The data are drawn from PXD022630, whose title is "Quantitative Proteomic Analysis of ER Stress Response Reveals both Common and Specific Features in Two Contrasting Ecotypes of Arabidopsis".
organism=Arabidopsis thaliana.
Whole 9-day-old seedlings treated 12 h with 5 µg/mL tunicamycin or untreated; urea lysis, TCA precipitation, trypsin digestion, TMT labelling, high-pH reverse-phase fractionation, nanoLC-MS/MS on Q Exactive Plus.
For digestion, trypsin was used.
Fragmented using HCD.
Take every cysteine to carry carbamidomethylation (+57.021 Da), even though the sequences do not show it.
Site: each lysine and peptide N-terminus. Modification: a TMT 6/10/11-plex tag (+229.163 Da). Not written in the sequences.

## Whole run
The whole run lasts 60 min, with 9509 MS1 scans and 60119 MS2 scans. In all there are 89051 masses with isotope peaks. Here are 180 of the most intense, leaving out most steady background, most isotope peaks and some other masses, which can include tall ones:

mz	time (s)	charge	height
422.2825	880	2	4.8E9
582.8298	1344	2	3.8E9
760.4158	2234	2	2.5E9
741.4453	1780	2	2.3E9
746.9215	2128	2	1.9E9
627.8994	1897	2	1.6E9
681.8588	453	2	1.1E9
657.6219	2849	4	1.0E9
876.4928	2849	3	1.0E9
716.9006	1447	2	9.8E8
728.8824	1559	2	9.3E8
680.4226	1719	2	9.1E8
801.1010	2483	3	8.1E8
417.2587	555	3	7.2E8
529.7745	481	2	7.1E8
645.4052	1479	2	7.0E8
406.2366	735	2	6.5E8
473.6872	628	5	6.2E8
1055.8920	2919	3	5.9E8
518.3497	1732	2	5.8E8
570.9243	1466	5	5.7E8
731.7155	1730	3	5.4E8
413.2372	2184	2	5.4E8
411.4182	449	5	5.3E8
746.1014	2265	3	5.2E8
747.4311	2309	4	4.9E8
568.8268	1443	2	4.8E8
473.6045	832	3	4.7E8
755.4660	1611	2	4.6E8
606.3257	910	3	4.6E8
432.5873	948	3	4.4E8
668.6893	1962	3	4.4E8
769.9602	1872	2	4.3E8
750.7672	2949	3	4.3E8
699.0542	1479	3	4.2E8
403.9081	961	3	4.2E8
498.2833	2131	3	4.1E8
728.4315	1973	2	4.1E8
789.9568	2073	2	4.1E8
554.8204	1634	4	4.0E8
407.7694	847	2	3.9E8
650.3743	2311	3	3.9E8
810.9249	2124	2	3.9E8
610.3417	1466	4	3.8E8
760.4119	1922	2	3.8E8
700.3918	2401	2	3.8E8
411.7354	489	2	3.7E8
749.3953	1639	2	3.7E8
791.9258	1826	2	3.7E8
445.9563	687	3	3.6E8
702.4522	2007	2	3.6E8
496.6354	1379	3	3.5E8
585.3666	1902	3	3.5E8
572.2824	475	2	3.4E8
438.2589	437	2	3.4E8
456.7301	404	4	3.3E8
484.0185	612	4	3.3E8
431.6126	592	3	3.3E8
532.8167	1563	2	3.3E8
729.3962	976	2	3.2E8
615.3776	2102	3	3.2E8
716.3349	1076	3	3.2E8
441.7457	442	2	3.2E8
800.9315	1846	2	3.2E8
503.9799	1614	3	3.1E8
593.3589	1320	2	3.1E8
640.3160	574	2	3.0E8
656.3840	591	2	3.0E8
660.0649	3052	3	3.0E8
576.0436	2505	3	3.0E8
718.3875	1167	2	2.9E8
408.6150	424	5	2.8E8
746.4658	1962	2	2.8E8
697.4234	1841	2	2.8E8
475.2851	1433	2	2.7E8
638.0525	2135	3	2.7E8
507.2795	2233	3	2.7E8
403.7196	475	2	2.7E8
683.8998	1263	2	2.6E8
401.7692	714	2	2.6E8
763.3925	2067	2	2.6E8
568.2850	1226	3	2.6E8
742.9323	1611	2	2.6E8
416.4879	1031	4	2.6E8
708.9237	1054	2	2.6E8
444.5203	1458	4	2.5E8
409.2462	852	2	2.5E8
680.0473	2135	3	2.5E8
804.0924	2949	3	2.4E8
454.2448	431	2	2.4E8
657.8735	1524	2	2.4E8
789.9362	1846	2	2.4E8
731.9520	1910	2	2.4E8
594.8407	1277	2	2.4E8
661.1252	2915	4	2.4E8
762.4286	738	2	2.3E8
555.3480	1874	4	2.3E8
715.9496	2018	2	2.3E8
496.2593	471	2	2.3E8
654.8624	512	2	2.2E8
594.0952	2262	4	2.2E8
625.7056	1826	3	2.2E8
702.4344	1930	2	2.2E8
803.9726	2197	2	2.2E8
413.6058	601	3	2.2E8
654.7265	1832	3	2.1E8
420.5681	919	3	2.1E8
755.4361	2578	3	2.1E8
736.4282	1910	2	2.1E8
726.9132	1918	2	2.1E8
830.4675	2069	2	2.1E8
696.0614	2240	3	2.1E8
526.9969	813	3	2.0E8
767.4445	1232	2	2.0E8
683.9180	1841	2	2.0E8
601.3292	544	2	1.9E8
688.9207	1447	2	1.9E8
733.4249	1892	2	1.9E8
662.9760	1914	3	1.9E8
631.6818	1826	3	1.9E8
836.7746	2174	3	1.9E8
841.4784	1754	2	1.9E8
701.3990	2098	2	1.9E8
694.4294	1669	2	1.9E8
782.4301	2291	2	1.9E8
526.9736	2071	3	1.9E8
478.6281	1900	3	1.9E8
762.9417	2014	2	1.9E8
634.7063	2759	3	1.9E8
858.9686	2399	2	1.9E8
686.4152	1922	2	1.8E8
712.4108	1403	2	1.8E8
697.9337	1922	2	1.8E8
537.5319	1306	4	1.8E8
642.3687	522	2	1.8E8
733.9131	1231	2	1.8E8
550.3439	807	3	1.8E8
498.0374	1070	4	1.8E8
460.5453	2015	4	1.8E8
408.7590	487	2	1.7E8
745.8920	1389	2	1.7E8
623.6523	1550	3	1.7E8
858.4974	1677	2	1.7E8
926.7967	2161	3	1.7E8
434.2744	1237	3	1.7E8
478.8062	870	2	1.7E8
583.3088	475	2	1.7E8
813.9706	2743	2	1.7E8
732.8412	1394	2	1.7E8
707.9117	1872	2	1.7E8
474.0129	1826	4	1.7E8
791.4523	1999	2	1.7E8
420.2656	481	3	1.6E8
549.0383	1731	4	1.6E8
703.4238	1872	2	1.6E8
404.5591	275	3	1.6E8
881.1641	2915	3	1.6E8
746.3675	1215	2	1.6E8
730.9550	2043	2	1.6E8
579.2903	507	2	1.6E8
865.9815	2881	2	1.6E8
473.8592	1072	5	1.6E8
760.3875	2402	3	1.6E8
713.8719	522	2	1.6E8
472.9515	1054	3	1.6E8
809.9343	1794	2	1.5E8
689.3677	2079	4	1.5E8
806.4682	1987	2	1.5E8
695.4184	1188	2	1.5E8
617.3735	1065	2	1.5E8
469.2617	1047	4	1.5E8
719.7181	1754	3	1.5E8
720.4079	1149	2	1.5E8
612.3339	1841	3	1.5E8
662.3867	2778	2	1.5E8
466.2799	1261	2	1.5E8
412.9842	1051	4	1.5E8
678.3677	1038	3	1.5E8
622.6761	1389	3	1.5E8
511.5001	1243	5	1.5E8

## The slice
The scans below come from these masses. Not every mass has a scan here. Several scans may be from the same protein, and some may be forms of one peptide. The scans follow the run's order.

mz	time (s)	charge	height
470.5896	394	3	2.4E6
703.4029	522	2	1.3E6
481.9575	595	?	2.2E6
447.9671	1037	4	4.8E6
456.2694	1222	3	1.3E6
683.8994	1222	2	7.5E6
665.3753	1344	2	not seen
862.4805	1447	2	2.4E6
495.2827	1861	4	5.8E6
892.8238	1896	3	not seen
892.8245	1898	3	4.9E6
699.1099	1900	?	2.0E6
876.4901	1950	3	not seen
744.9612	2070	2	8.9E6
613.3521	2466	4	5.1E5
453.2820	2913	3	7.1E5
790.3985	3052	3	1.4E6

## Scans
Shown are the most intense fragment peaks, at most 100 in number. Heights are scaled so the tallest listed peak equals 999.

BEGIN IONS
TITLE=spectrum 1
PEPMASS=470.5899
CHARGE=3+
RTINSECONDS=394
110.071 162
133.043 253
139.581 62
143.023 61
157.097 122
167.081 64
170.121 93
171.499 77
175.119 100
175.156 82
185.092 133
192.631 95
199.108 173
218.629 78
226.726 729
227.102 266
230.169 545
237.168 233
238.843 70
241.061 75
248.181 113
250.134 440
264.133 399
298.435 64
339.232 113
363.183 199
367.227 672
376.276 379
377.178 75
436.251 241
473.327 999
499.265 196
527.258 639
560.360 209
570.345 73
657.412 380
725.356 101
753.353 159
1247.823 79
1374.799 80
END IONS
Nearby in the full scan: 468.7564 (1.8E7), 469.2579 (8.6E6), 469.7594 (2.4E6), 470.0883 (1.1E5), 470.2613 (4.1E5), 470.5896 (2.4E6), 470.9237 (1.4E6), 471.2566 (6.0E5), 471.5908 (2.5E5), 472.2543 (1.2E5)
Ions assigned: 110.071 = imm(H); 133.043 = imm(C(cam)); 157.097 = int. PS-28; 167.081 = int. PS-18; 185.092 = int. PS; 199.108 = int. PE-28; 227.102 = int. PE; 230.169 = whole tag; 237.168 = y2^2; 264.133 = b2^2; 339.232 = a1; 367.227 = b1; 376.276 = y1; 377.178 = b4^2; 473.327 = y2; 499.265 = a2; 527.258 = b2; 560.360 = y3; 657.412 = y4; 725.356 = a4; 753.353 = b4
Sequence: HCPEPSPK
Confidence in the match: 99%

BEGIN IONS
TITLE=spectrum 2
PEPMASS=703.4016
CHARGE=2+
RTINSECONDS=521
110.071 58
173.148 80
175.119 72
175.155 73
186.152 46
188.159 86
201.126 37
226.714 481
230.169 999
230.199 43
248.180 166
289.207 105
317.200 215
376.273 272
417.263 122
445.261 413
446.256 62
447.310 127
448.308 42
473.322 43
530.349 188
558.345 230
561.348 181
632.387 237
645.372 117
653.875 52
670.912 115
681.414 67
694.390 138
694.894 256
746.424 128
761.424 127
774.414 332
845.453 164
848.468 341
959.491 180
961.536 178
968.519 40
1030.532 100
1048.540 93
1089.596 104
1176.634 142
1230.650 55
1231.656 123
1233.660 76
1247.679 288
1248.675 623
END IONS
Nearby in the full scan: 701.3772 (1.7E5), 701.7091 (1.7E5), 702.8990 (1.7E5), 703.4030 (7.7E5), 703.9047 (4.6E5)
Ions assigned: 201.126 = int. IS; 230.169 = whole tag; 289.207 = a1; 317.200 = b1; 376.273 = y1; 417.263 = a2; 445.261 = b2; 446.256 = b2 isotope; 447.310 = y2; 448.308 = y2 isotope; 530.349 = a3; 558.345 = b3; 561.348 = y3; 632.387 = y4; 645.372 = b4; 694.390 = precursor-18^2; 694.894 = precursor-17^2; 746.424 = a5; 761.424 = y5; 774.414 = b5; 845.453 = b6; 848.468 = y6; 959.491 = b7; 961.536 = y7; 1030.532 = b8; 1089.596 = y8
Sequence: SQISEANAK
Confidence in the match: 99%

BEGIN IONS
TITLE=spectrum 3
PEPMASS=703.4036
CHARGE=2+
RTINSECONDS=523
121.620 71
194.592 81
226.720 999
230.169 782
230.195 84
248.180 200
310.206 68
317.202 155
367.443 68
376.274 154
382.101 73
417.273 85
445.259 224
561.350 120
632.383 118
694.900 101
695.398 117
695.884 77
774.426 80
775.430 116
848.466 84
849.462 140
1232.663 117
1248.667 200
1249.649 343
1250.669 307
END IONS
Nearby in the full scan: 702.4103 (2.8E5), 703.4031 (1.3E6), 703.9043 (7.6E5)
Same precursor as scan 2 and at about the same time. Recurring here: scan 2's b1, b2, b5, y1, y3, y4 and y6.
Ions assigned: 230.169 = whole tag; 317.202 = b1; 376.274 = y1; 417.273 = a2; 445.259 = b2; 561.350 = y3; 632.383 = y4; 694.900 = precursor-17^2; 695.398 = precursor-17^2 isotope; 774.426 = b5; 848.466 = y6
Sequence: SQISEANAK
Confidence in the match: 99%

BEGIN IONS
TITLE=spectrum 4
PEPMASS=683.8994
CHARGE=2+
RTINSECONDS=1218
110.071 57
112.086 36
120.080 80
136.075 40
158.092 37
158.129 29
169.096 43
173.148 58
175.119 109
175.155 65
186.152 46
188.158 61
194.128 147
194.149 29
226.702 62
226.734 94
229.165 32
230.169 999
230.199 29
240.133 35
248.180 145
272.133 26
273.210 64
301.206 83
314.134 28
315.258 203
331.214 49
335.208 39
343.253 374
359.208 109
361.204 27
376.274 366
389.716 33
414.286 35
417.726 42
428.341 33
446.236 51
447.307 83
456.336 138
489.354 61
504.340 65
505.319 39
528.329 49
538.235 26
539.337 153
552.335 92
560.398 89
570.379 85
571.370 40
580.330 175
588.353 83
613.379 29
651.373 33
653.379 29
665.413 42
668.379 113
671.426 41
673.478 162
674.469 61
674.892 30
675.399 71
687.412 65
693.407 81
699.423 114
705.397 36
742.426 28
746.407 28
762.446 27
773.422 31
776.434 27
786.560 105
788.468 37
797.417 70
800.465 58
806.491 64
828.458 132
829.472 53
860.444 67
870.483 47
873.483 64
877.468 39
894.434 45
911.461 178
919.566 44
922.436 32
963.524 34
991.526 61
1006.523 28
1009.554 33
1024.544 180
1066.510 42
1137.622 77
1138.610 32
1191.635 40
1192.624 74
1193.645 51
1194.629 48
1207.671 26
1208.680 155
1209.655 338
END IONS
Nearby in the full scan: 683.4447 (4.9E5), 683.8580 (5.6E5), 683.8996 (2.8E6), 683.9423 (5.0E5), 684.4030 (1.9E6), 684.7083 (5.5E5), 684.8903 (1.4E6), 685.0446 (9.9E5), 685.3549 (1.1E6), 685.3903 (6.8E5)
Ions assigned: 136.075 = imm(Y); 230.169 = whole tag; 315.258 = a1; 343.253 = b1; 376.274 = y1; 428.341 = a2; 456.336 = b2; 539.337 = y2; 570.379 = b3; 668.379 = y3; 671.426 = a4; 674.892 = precursor-18^2; 699.423 = b4; 797.417 = y4; 800.465 = a5; 828.458 = b5; 829.472 = b5 isotope; 894.434 = y5-17; 911.461 = y5; 963.524 = a6; 991.526 = b6; 1024.544 = y6
Sequence: LINEEYK
Confidence in the match: 99%

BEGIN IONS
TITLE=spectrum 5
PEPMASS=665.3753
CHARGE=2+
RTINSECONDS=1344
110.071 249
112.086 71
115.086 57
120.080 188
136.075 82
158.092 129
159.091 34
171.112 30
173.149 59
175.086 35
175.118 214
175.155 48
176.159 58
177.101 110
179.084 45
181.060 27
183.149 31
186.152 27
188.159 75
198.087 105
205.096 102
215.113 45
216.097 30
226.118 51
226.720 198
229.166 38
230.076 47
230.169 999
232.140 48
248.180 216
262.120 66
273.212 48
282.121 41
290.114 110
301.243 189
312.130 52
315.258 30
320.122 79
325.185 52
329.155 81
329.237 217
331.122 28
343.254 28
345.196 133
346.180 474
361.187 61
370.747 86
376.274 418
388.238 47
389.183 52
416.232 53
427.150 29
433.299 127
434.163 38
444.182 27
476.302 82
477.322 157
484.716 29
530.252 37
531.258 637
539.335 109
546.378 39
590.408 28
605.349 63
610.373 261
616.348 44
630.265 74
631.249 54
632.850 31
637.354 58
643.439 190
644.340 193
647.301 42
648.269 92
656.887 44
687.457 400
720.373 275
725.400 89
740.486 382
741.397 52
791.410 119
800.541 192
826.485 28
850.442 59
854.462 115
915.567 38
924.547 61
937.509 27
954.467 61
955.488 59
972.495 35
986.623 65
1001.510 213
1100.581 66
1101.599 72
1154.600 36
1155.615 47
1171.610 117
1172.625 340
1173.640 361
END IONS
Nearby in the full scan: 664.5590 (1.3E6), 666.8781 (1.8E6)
Ions assigned: 120.080 = imm(F); 136.075 = imm(Y); 230.169 = whole tag; 301.243 = a1; 329.237 = b1; 376.274 = y1; 476.302 = b2; 539.335 = y2; 605.349 = b3; 610.373 = y3; 720.373 = b4; 725.400 = y4; 791.410 = b5; 954.467 = b6; 1001.510 = y6
Sequence: VFEDAYK
Confidence in the match: 99%

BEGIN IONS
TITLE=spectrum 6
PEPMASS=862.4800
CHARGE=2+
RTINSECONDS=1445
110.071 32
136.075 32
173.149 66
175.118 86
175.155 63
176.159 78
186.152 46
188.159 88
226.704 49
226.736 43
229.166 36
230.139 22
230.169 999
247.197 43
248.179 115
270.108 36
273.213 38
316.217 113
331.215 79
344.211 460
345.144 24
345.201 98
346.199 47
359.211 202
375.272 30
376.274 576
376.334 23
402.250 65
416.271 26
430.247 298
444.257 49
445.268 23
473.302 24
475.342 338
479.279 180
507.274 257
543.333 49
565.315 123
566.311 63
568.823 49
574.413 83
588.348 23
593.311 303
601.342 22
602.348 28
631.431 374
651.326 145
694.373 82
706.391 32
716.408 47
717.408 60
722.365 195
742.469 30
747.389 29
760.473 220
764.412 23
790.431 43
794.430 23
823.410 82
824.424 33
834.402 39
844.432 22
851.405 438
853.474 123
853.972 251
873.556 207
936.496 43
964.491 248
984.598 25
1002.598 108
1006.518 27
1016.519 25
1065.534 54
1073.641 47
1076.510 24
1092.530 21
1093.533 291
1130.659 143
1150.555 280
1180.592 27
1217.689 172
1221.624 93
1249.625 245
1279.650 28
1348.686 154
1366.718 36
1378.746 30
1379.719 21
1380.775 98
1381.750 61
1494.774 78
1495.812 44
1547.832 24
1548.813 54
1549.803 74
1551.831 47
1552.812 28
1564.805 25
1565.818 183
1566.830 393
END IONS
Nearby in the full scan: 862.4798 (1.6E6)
Ions assigned: 136.075 = imm(Y); 230.169 = whole tag; 316.217 = a1; 344.211 = b1; 345.144 = int. SGAE; 376.274 = y1; 475.342 = y2; 479.279 = a2; 507.274 = b2; 566.311 = a3; 574.413 = y3; 631.431 = y4; 651.326 = b4; 694.373 = a5; 722.365 = b5; 742.469 = y5-18; 760.473 = y5; 823.410 = a6; 824.424 = a6 isotope; 851.405 = b6; 853.474 = precursor-18^2; 853.972 = precursor-17^2; 873.556 = y6; 936.496 = a7; 964.491 = b7; 984.598 = y7-18; 1002.598 = y7; 1065.534 = a8; 1073.641 = y8; 1076.510 = b8-17; 1093.533 = b8; 1130.659 = y9; 1150.555 = b9; 1217.689 = y10; 1221.624 = a10; 1249.625 = b10; 1348.686 = b11
Sequence: NYSGAELEGVVK
Confidence in the match: 99%

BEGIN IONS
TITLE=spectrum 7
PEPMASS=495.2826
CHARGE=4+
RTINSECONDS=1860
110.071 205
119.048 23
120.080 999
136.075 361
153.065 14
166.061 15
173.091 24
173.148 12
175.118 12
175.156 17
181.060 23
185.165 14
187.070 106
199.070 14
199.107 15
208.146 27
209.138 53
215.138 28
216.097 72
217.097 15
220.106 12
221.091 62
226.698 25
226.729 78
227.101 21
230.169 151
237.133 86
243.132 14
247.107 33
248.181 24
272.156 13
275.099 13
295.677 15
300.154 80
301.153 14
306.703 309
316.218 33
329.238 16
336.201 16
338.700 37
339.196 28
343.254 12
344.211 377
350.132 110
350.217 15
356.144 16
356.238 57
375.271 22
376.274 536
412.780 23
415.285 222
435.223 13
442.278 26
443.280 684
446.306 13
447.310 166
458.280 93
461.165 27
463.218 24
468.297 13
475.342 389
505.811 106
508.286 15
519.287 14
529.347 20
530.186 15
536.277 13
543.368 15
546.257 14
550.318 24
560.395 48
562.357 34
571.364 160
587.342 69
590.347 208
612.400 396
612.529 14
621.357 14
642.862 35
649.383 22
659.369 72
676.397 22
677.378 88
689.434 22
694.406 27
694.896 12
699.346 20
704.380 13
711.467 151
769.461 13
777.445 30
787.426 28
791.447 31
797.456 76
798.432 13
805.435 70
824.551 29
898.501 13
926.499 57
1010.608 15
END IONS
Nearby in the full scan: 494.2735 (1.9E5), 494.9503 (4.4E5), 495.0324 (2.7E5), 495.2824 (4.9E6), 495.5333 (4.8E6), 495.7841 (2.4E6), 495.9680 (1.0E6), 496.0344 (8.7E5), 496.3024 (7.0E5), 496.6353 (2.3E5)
Ions assigned: 110.071 = imm(H); 120.080 = imm(F); 136.075 = imm(Y); 187.070 = int. GE; 209.138 = int. VH-28; 215.138 = int. EI-28; 216.097 = int. SQ; 217.097 = int. SQ isotope; 221.091 = int. YG; 230.169 = whole tag; 237.133 = int. VH; 243.132 = int. EI; 300.154 = int. GEI; 301.153 = int. GEI isotope; 306.703 = y3^2; 316.218 = a1; 336.201 = int. VHV; 344.211 = b1; 350.132 = int. YGE; 350.217 = int. IVH; 356.238 = y4^2; 376.274 = y1; 412.780 = y5^2; 415.285 = a2; 443.280 = b2; 463.218 = int. YGEI; 468.297 = y6-18^2; 475.342 = y2; 505.811 = y7^2; 562.357 = a3; 587.342 = y8^2; 590.347 = b3; 612.400 = y3; 642.862 = y9-17^2; 649.383 = a4; 659.369 = b4-18; 677.378 = b4; 711.467 = y4; 777.445 = a5; 787.426 = b5-18; 805.435 = b5; 824.551 = y5; 1010.608 = y7
Sequence: NVFSQYGEIVHVK
Confidence in the match: 99%

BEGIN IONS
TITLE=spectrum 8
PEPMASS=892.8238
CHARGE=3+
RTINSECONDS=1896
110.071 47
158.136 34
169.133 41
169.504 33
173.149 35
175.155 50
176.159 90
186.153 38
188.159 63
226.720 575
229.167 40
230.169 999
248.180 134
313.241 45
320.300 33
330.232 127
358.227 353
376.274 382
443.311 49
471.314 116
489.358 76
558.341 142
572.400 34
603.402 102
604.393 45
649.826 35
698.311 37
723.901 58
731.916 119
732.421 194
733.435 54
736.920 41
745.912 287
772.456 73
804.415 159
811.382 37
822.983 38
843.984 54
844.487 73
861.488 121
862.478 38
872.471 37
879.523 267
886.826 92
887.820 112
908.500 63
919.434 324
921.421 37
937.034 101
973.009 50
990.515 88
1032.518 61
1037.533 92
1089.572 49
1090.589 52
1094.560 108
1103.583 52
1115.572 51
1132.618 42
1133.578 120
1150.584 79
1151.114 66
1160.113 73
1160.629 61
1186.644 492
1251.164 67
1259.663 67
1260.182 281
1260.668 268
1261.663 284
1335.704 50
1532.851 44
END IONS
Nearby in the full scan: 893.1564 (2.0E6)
Ions assigned: 230.169 = whole tag; 330.232 = a1; 358.227 = b1; 376.274 = y1; 443.311 = a2; 471.314 = b2; 489.358 = y2; 558.341 = b3; 572.400 = int. LTK; 603.402 = y3; 736.920 = b9-18^2; 745.912 = b9^2; 772.456 = y9^2; 804.415 = b5; 822.983 = y10^2; 843.984 = b11^2; 844.487 = b11^2 isotope; 861.488 = y5; 862.478 = y5 isotope; 879.523 = y11^2; 886.826 = precursor-18^3; 908.500 = b12^2; 919.434 = b6; 937.034 = y12^2; 973.009 = b13^2; 990.515 = y6; 1032.518 = b7; 1037.533 = b14^2; 1089.572 = y7; 1090.589 = y7 isotope; 1094.560 = b15^2; 1103.583 = y15^2; 1115.572 = b8-18; 1133.578 = b8; 1151.114 = b16^2; 1160.113 = y16^2; 1160.629 = y16^2 isotope; 1186.644 = y8
Sequence: QLSMDDLTKPVEEENIK
Confidence in the match: 99%

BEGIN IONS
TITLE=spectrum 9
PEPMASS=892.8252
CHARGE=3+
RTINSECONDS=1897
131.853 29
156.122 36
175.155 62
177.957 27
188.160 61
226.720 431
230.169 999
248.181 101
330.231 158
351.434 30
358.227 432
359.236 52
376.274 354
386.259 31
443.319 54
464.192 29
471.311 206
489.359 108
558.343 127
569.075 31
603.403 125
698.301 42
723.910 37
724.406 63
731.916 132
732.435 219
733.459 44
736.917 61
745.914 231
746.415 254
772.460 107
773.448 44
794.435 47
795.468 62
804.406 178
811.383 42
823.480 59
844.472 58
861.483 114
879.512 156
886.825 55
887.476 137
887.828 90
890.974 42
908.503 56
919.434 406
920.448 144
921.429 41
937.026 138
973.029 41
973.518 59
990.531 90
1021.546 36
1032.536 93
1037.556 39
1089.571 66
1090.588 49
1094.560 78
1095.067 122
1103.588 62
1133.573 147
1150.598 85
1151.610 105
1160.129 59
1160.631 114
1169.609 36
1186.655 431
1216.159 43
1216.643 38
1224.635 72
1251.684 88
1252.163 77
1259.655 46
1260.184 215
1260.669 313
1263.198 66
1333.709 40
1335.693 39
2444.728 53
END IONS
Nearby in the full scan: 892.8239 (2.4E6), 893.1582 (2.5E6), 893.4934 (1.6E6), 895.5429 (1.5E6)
The same precursor as scan 8 and at about the same time. Recurring here: that scan's y6, y7, y8, y9^2, y11^2, y12^2, y15^2 and y16^2.
Ions assigned: 230.169 = whole tag; 330.231 = a1; 358.227 = b1; 359.236 = b1 isotope; 376.274 = y1; 443.319 = a2; 471.311 = b2; 489.359 = y2; 558.343 = b3; 603.403 = y3; 698.301 = int. PVEEEN; 732.435 = y4; 736.917 = b9-18^2; 745.914 = b9^2; 746.415 = b9^2 isotope; 772.460 = y9^2; 794.435 = b10^2; 804.406 = b5; 844.472 = y5-17; 861.483 = y5; 879.512 = y11^2; 886.825 = precursor-18^3; 908.503 = b12^2; 919.434 = b6; 920.448 = b6 isotope; 937.026 = y12^2; 973.029 = b13^2; 973.518 = y6-17; 990.531 = y6; 1032.536 = b7; 1037.556 = b14^2; 1089.571 = y7; 1090.588 = y7 isotope; 1094.560 = b15^2; 1095.067 = y15-17^2; 1103.588 = y15^2; 1133.573 = b8; 1151.610 = y16-17^2; 1160.129 = y16^2; 1160.631 = y16^2 isotope; 1169.609 = y8-17; 1186.655 = y8
Sequence: QLSMDDLTKPVEEENIK
Confidence in the match: 99%

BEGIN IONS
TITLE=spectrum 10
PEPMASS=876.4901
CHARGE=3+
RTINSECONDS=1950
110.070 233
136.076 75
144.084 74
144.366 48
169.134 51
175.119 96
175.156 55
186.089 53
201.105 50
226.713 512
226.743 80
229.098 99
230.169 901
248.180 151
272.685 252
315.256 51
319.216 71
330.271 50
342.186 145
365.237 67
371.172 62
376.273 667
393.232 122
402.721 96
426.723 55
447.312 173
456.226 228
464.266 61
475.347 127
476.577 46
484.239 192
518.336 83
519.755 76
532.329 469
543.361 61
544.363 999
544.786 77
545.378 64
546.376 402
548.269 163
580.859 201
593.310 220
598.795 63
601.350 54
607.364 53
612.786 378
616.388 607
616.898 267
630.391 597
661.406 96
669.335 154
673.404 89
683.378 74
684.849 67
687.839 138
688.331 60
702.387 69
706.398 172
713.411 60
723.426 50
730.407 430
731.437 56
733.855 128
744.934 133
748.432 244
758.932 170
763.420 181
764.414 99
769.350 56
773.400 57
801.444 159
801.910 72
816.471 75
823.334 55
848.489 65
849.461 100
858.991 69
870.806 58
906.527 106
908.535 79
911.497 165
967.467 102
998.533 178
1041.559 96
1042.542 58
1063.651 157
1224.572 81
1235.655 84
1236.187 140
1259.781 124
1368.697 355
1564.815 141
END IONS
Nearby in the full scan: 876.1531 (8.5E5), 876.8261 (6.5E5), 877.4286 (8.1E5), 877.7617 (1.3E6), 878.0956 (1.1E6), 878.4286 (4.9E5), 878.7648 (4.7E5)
Ions assigned: 136.076 = imm(Y); 230.169 = whole tag; 365.237 = a1; 371.172 = int. PCL; 376.273 = y1; 393.232 = b1; 464.266 = b2; 475.347 = y2; 532.329 = b5^2; 546.376 = y3; 580.859 = b6^2; 593.310 = b3; 630.391 = b7^2; 661.406 = y4; 684.849 = y10^2; 706.398 = b4; 748.432 = y5; 758.932 = b9^2; 858.991 = b11^2; 870.806 = precursor-17^3; 911.497 = y6; 998.533 = y7; 1041.559 = b14^2; 1063.651 = b5; 1259.781 = b7; 1368.697 = y10; 1564.815 = y12
Sequence: YAELKPVPCLSYSDAVK
Confidence in the match: 99%

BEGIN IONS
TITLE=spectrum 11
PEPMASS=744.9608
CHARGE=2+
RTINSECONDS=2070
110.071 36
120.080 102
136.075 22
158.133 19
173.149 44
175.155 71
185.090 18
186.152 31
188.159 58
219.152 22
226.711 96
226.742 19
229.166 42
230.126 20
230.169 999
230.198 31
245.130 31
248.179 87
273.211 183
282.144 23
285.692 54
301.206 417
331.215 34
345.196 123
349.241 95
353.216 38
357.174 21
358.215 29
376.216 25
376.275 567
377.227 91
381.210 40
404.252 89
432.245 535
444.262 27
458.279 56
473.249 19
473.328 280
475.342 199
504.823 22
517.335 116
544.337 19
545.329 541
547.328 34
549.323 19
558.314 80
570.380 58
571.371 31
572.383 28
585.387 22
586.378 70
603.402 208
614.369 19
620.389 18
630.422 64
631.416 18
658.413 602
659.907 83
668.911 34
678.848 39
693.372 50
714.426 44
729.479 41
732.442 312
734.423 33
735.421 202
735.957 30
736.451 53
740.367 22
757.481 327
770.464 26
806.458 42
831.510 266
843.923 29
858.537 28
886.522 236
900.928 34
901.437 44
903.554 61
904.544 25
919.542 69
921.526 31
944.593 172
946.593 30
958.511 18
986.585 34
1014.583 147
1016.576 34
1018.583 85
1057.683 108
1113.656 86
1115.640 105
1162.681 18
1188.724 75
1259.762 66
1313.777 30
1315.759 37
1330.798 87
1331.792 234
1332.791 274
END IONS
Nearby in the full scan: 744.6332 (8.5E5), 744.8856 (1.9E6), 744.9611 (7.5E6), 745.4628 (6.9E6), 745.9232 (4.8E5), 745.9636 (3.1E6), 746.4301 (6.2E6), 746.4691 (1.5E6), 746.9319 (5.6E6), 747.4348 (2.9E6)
Ions assigned: 230.169 = whole tag; 245.130 = int. ML; 273.211 = a1; 301.206 = b1; 357.174 = int. VEQ; 358.215 = y4-17^2; 376.275 = y1; 404.252 = a2; 432.245 = b2; 475.342 = y2; 517.335 = a3; 545.329 = b3; 585.387 = y3-18; 586.378 = y3-17; 603.402 = y3; 630.422 = a4; 631.416 = a4 isotope; 658.413 = b4; 714.426 = y4-18; 729.479 = a5; 732.442 = y4; 735.957 = precursor-18^2; 736.451 = precursor-17^2; 757.481 = b5; 831.510 = y5; 858.537 = a6; 886.522 = b6; 944.593 = y6; 986.585 = a7; 1014.583 = b7; 1057.683 = y7; 1113.656 = b8; 1188.724 = y8
Sequence: AMLLVEQVK
Confidence in the match: 99%

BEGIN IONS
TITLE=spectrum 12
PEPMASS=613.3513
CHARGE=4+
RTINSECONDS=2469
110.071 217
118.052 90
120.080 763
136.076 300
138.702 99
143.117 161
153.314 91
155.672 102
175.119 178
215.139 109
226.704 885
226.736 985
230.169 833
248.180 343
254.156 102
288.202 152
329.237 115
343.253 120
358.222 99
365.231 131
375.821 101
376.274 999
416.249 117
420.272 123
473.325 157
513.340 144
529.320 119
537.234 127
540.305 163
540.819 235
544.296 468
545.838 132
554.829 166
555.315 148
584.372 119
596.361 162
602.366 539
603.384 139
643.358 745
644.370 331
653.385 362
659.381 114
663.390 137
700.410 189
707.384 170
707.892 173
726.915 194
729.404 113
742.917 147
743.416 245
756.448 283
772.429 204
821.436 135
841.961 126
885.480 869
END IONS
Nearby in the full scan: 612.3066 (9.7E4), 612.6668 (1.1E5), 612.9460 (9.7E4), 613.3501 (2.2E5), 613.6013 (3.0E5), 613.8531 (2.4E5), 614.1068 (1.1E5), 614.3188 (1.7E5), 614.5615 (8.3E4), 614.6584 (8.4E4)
Ions assigned: 120.080 = imm(F); 230.169 = whole tag; 376.274 = y1; 544.296 = b3; 545.838 = y5^2; 584.372 = y3-18; 596.361 = y6^2; 602.366 = y3; 643.358 = b4; 644.370 = y7-18^2; 653.385 = y7^2; 726.915 = y8^2; 756.448 = b5; 885.480 = b6
Sequence: NAEVLELFNTMKPEK
Confidence in the match: 99%

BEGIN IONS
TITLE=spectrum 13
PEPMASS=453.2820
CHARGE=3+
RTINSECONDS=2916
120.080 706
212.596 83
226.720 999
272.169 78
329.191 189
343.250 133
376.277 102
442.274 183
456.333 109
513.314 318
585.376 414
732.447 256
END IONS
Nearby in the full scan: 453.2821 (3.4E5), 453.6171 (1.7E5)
Ions assigned: 120.080 = imm(F); 272.169 = y2; 329.191 = y3; 343.250 = b1; 442.274 = y4; 456.333 = b2; 513.314 = y5; 585.376 = b3; 732.447 = b4
Sequence: LLEFIAIGPR
Confidence in the match: 99%

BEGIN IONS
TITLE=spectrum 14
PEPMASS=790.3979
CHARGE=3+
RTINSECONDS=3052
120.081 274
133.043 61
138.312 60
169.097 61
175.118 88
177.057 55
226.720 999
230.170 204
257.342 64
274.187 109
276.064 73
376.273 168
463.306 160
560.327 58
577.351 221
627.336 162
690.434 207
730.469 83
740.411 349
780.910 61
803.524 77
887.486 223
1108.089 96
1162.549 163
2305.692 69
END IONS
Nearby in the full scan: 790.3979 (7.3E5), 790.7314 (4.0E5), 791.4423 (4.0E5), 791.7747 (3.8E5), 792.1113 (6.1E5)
Ions assigned: 120.081 = imm(F); 133.043 = imm(C(cam)); 230.170 = whole tag; 276.064 = int. CD; 376.273 = y1; 463.306 = y2; 560.327 = y3-17; 577.351 = y3; 627.336 = b3; 690.434 = y4; 740.411 = b4; 803.524 = y5; 887.486 = b5; 1162.549 = b7
Sequence: FSYIFCDMDGTLLNSK
Confidence in the match: 99%

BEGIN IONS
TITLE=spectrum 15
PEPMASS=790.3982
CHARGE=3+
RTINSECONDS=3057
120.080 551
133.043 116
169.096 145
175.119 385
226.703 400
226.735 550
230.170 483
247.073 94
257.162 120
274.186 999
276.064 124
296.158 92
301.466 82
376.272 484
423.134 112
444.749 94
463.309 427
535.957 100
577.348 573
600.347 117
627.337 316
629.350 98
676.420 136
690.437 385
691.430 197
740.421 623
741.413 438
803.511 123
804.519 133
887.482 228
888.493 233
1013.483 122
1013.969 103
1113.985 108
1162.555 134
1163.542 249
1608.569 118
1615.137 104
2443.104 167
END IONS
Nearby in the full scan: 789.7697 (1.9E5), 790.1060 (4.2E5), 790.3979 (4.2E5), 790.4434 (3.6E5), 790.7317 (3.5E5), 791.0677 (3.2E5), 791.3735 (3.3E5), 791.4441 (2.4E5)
Same precursor as scan 14 and at about the same time. The peaks in common include scan 14's b4, b5, b7, y1, y2, y3, y4 and y5.
Ions assigned: 120.080 = imm(F); 133.043 = imm(C(cam)); 230.170 = whole tag; 376.272 = y1; 423.134 = int. FCD; 463.309 = y2; 577.348 = y3; 627.337 = b3; 690.437 = y4; 691.430 = y4 isotope; 740.421 = b4; 741.413 = b4 isotope; 803.511 = y5; 887.482 = b5; 888.493 = b5 isotope; 1162.555 = b7
Sequence: FSYIFCDMDGTLLNSK
Confidence in the match: 99%

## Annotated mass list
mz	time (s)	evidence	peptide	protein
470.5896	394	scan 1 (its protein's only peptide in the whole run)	HCPEPSPK	At2g40280 (rests on one peptide)
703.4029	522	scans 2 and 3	SQISEANAK	YBEY
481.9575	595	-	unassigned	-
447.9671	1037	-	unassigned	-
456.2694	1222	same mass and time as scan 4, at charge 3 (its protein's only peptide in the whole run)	LINEEYK	MSI1 (rests on one peptide)
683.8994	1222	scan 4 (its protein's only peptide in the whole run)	LINEEYK	MSI1 (rests on one peptide)
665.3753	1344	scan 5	VFEDAYK	NSF
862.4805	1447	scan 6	NYSGAELEGVVK	NSF
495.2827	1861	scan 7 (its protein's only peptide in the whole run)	NVFSQYGEIVHVK	RBP45B (rests on one peptide)
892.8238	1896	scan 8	QLSMDDLTKPVEEENIK	NSF
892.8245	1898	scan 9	QLSMDDLTKPVEEENIK	NSF
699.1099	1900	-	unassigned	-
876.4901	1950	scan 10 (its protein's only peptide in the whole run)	YAELKPVPCLSYSDAVK	hypothetical protein (A0A7G2FG20) (rests on one peptide)
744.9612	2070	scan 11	AMLLVEQVK	NSF
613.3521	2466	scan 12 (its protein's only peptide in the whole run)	NAEVLELFNTMKPEK	At3g02490 (rests on one peptide)
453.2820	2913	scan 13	LLEFIAIGPR	NSF
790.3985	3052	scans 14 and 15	FSYIFCDMDGTLLNSK	YBEY

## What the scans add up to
- Scans 2, 3, 14 and 15: 2 peptides of Endoribonuclease YBEY, chloroplastic (YBEY, Q8L5Z4). These scans cover residues 312-336 of its 584 residues.
- Scans 5, 6, 8, 9, 11 and 13: 5 peptides of Vesicle-fusing ATPase (NSF, Q9M0Y8). These scans cover residues 432-443, 453-469, 515-523, 582-588 and 602-611 of its 742 residues.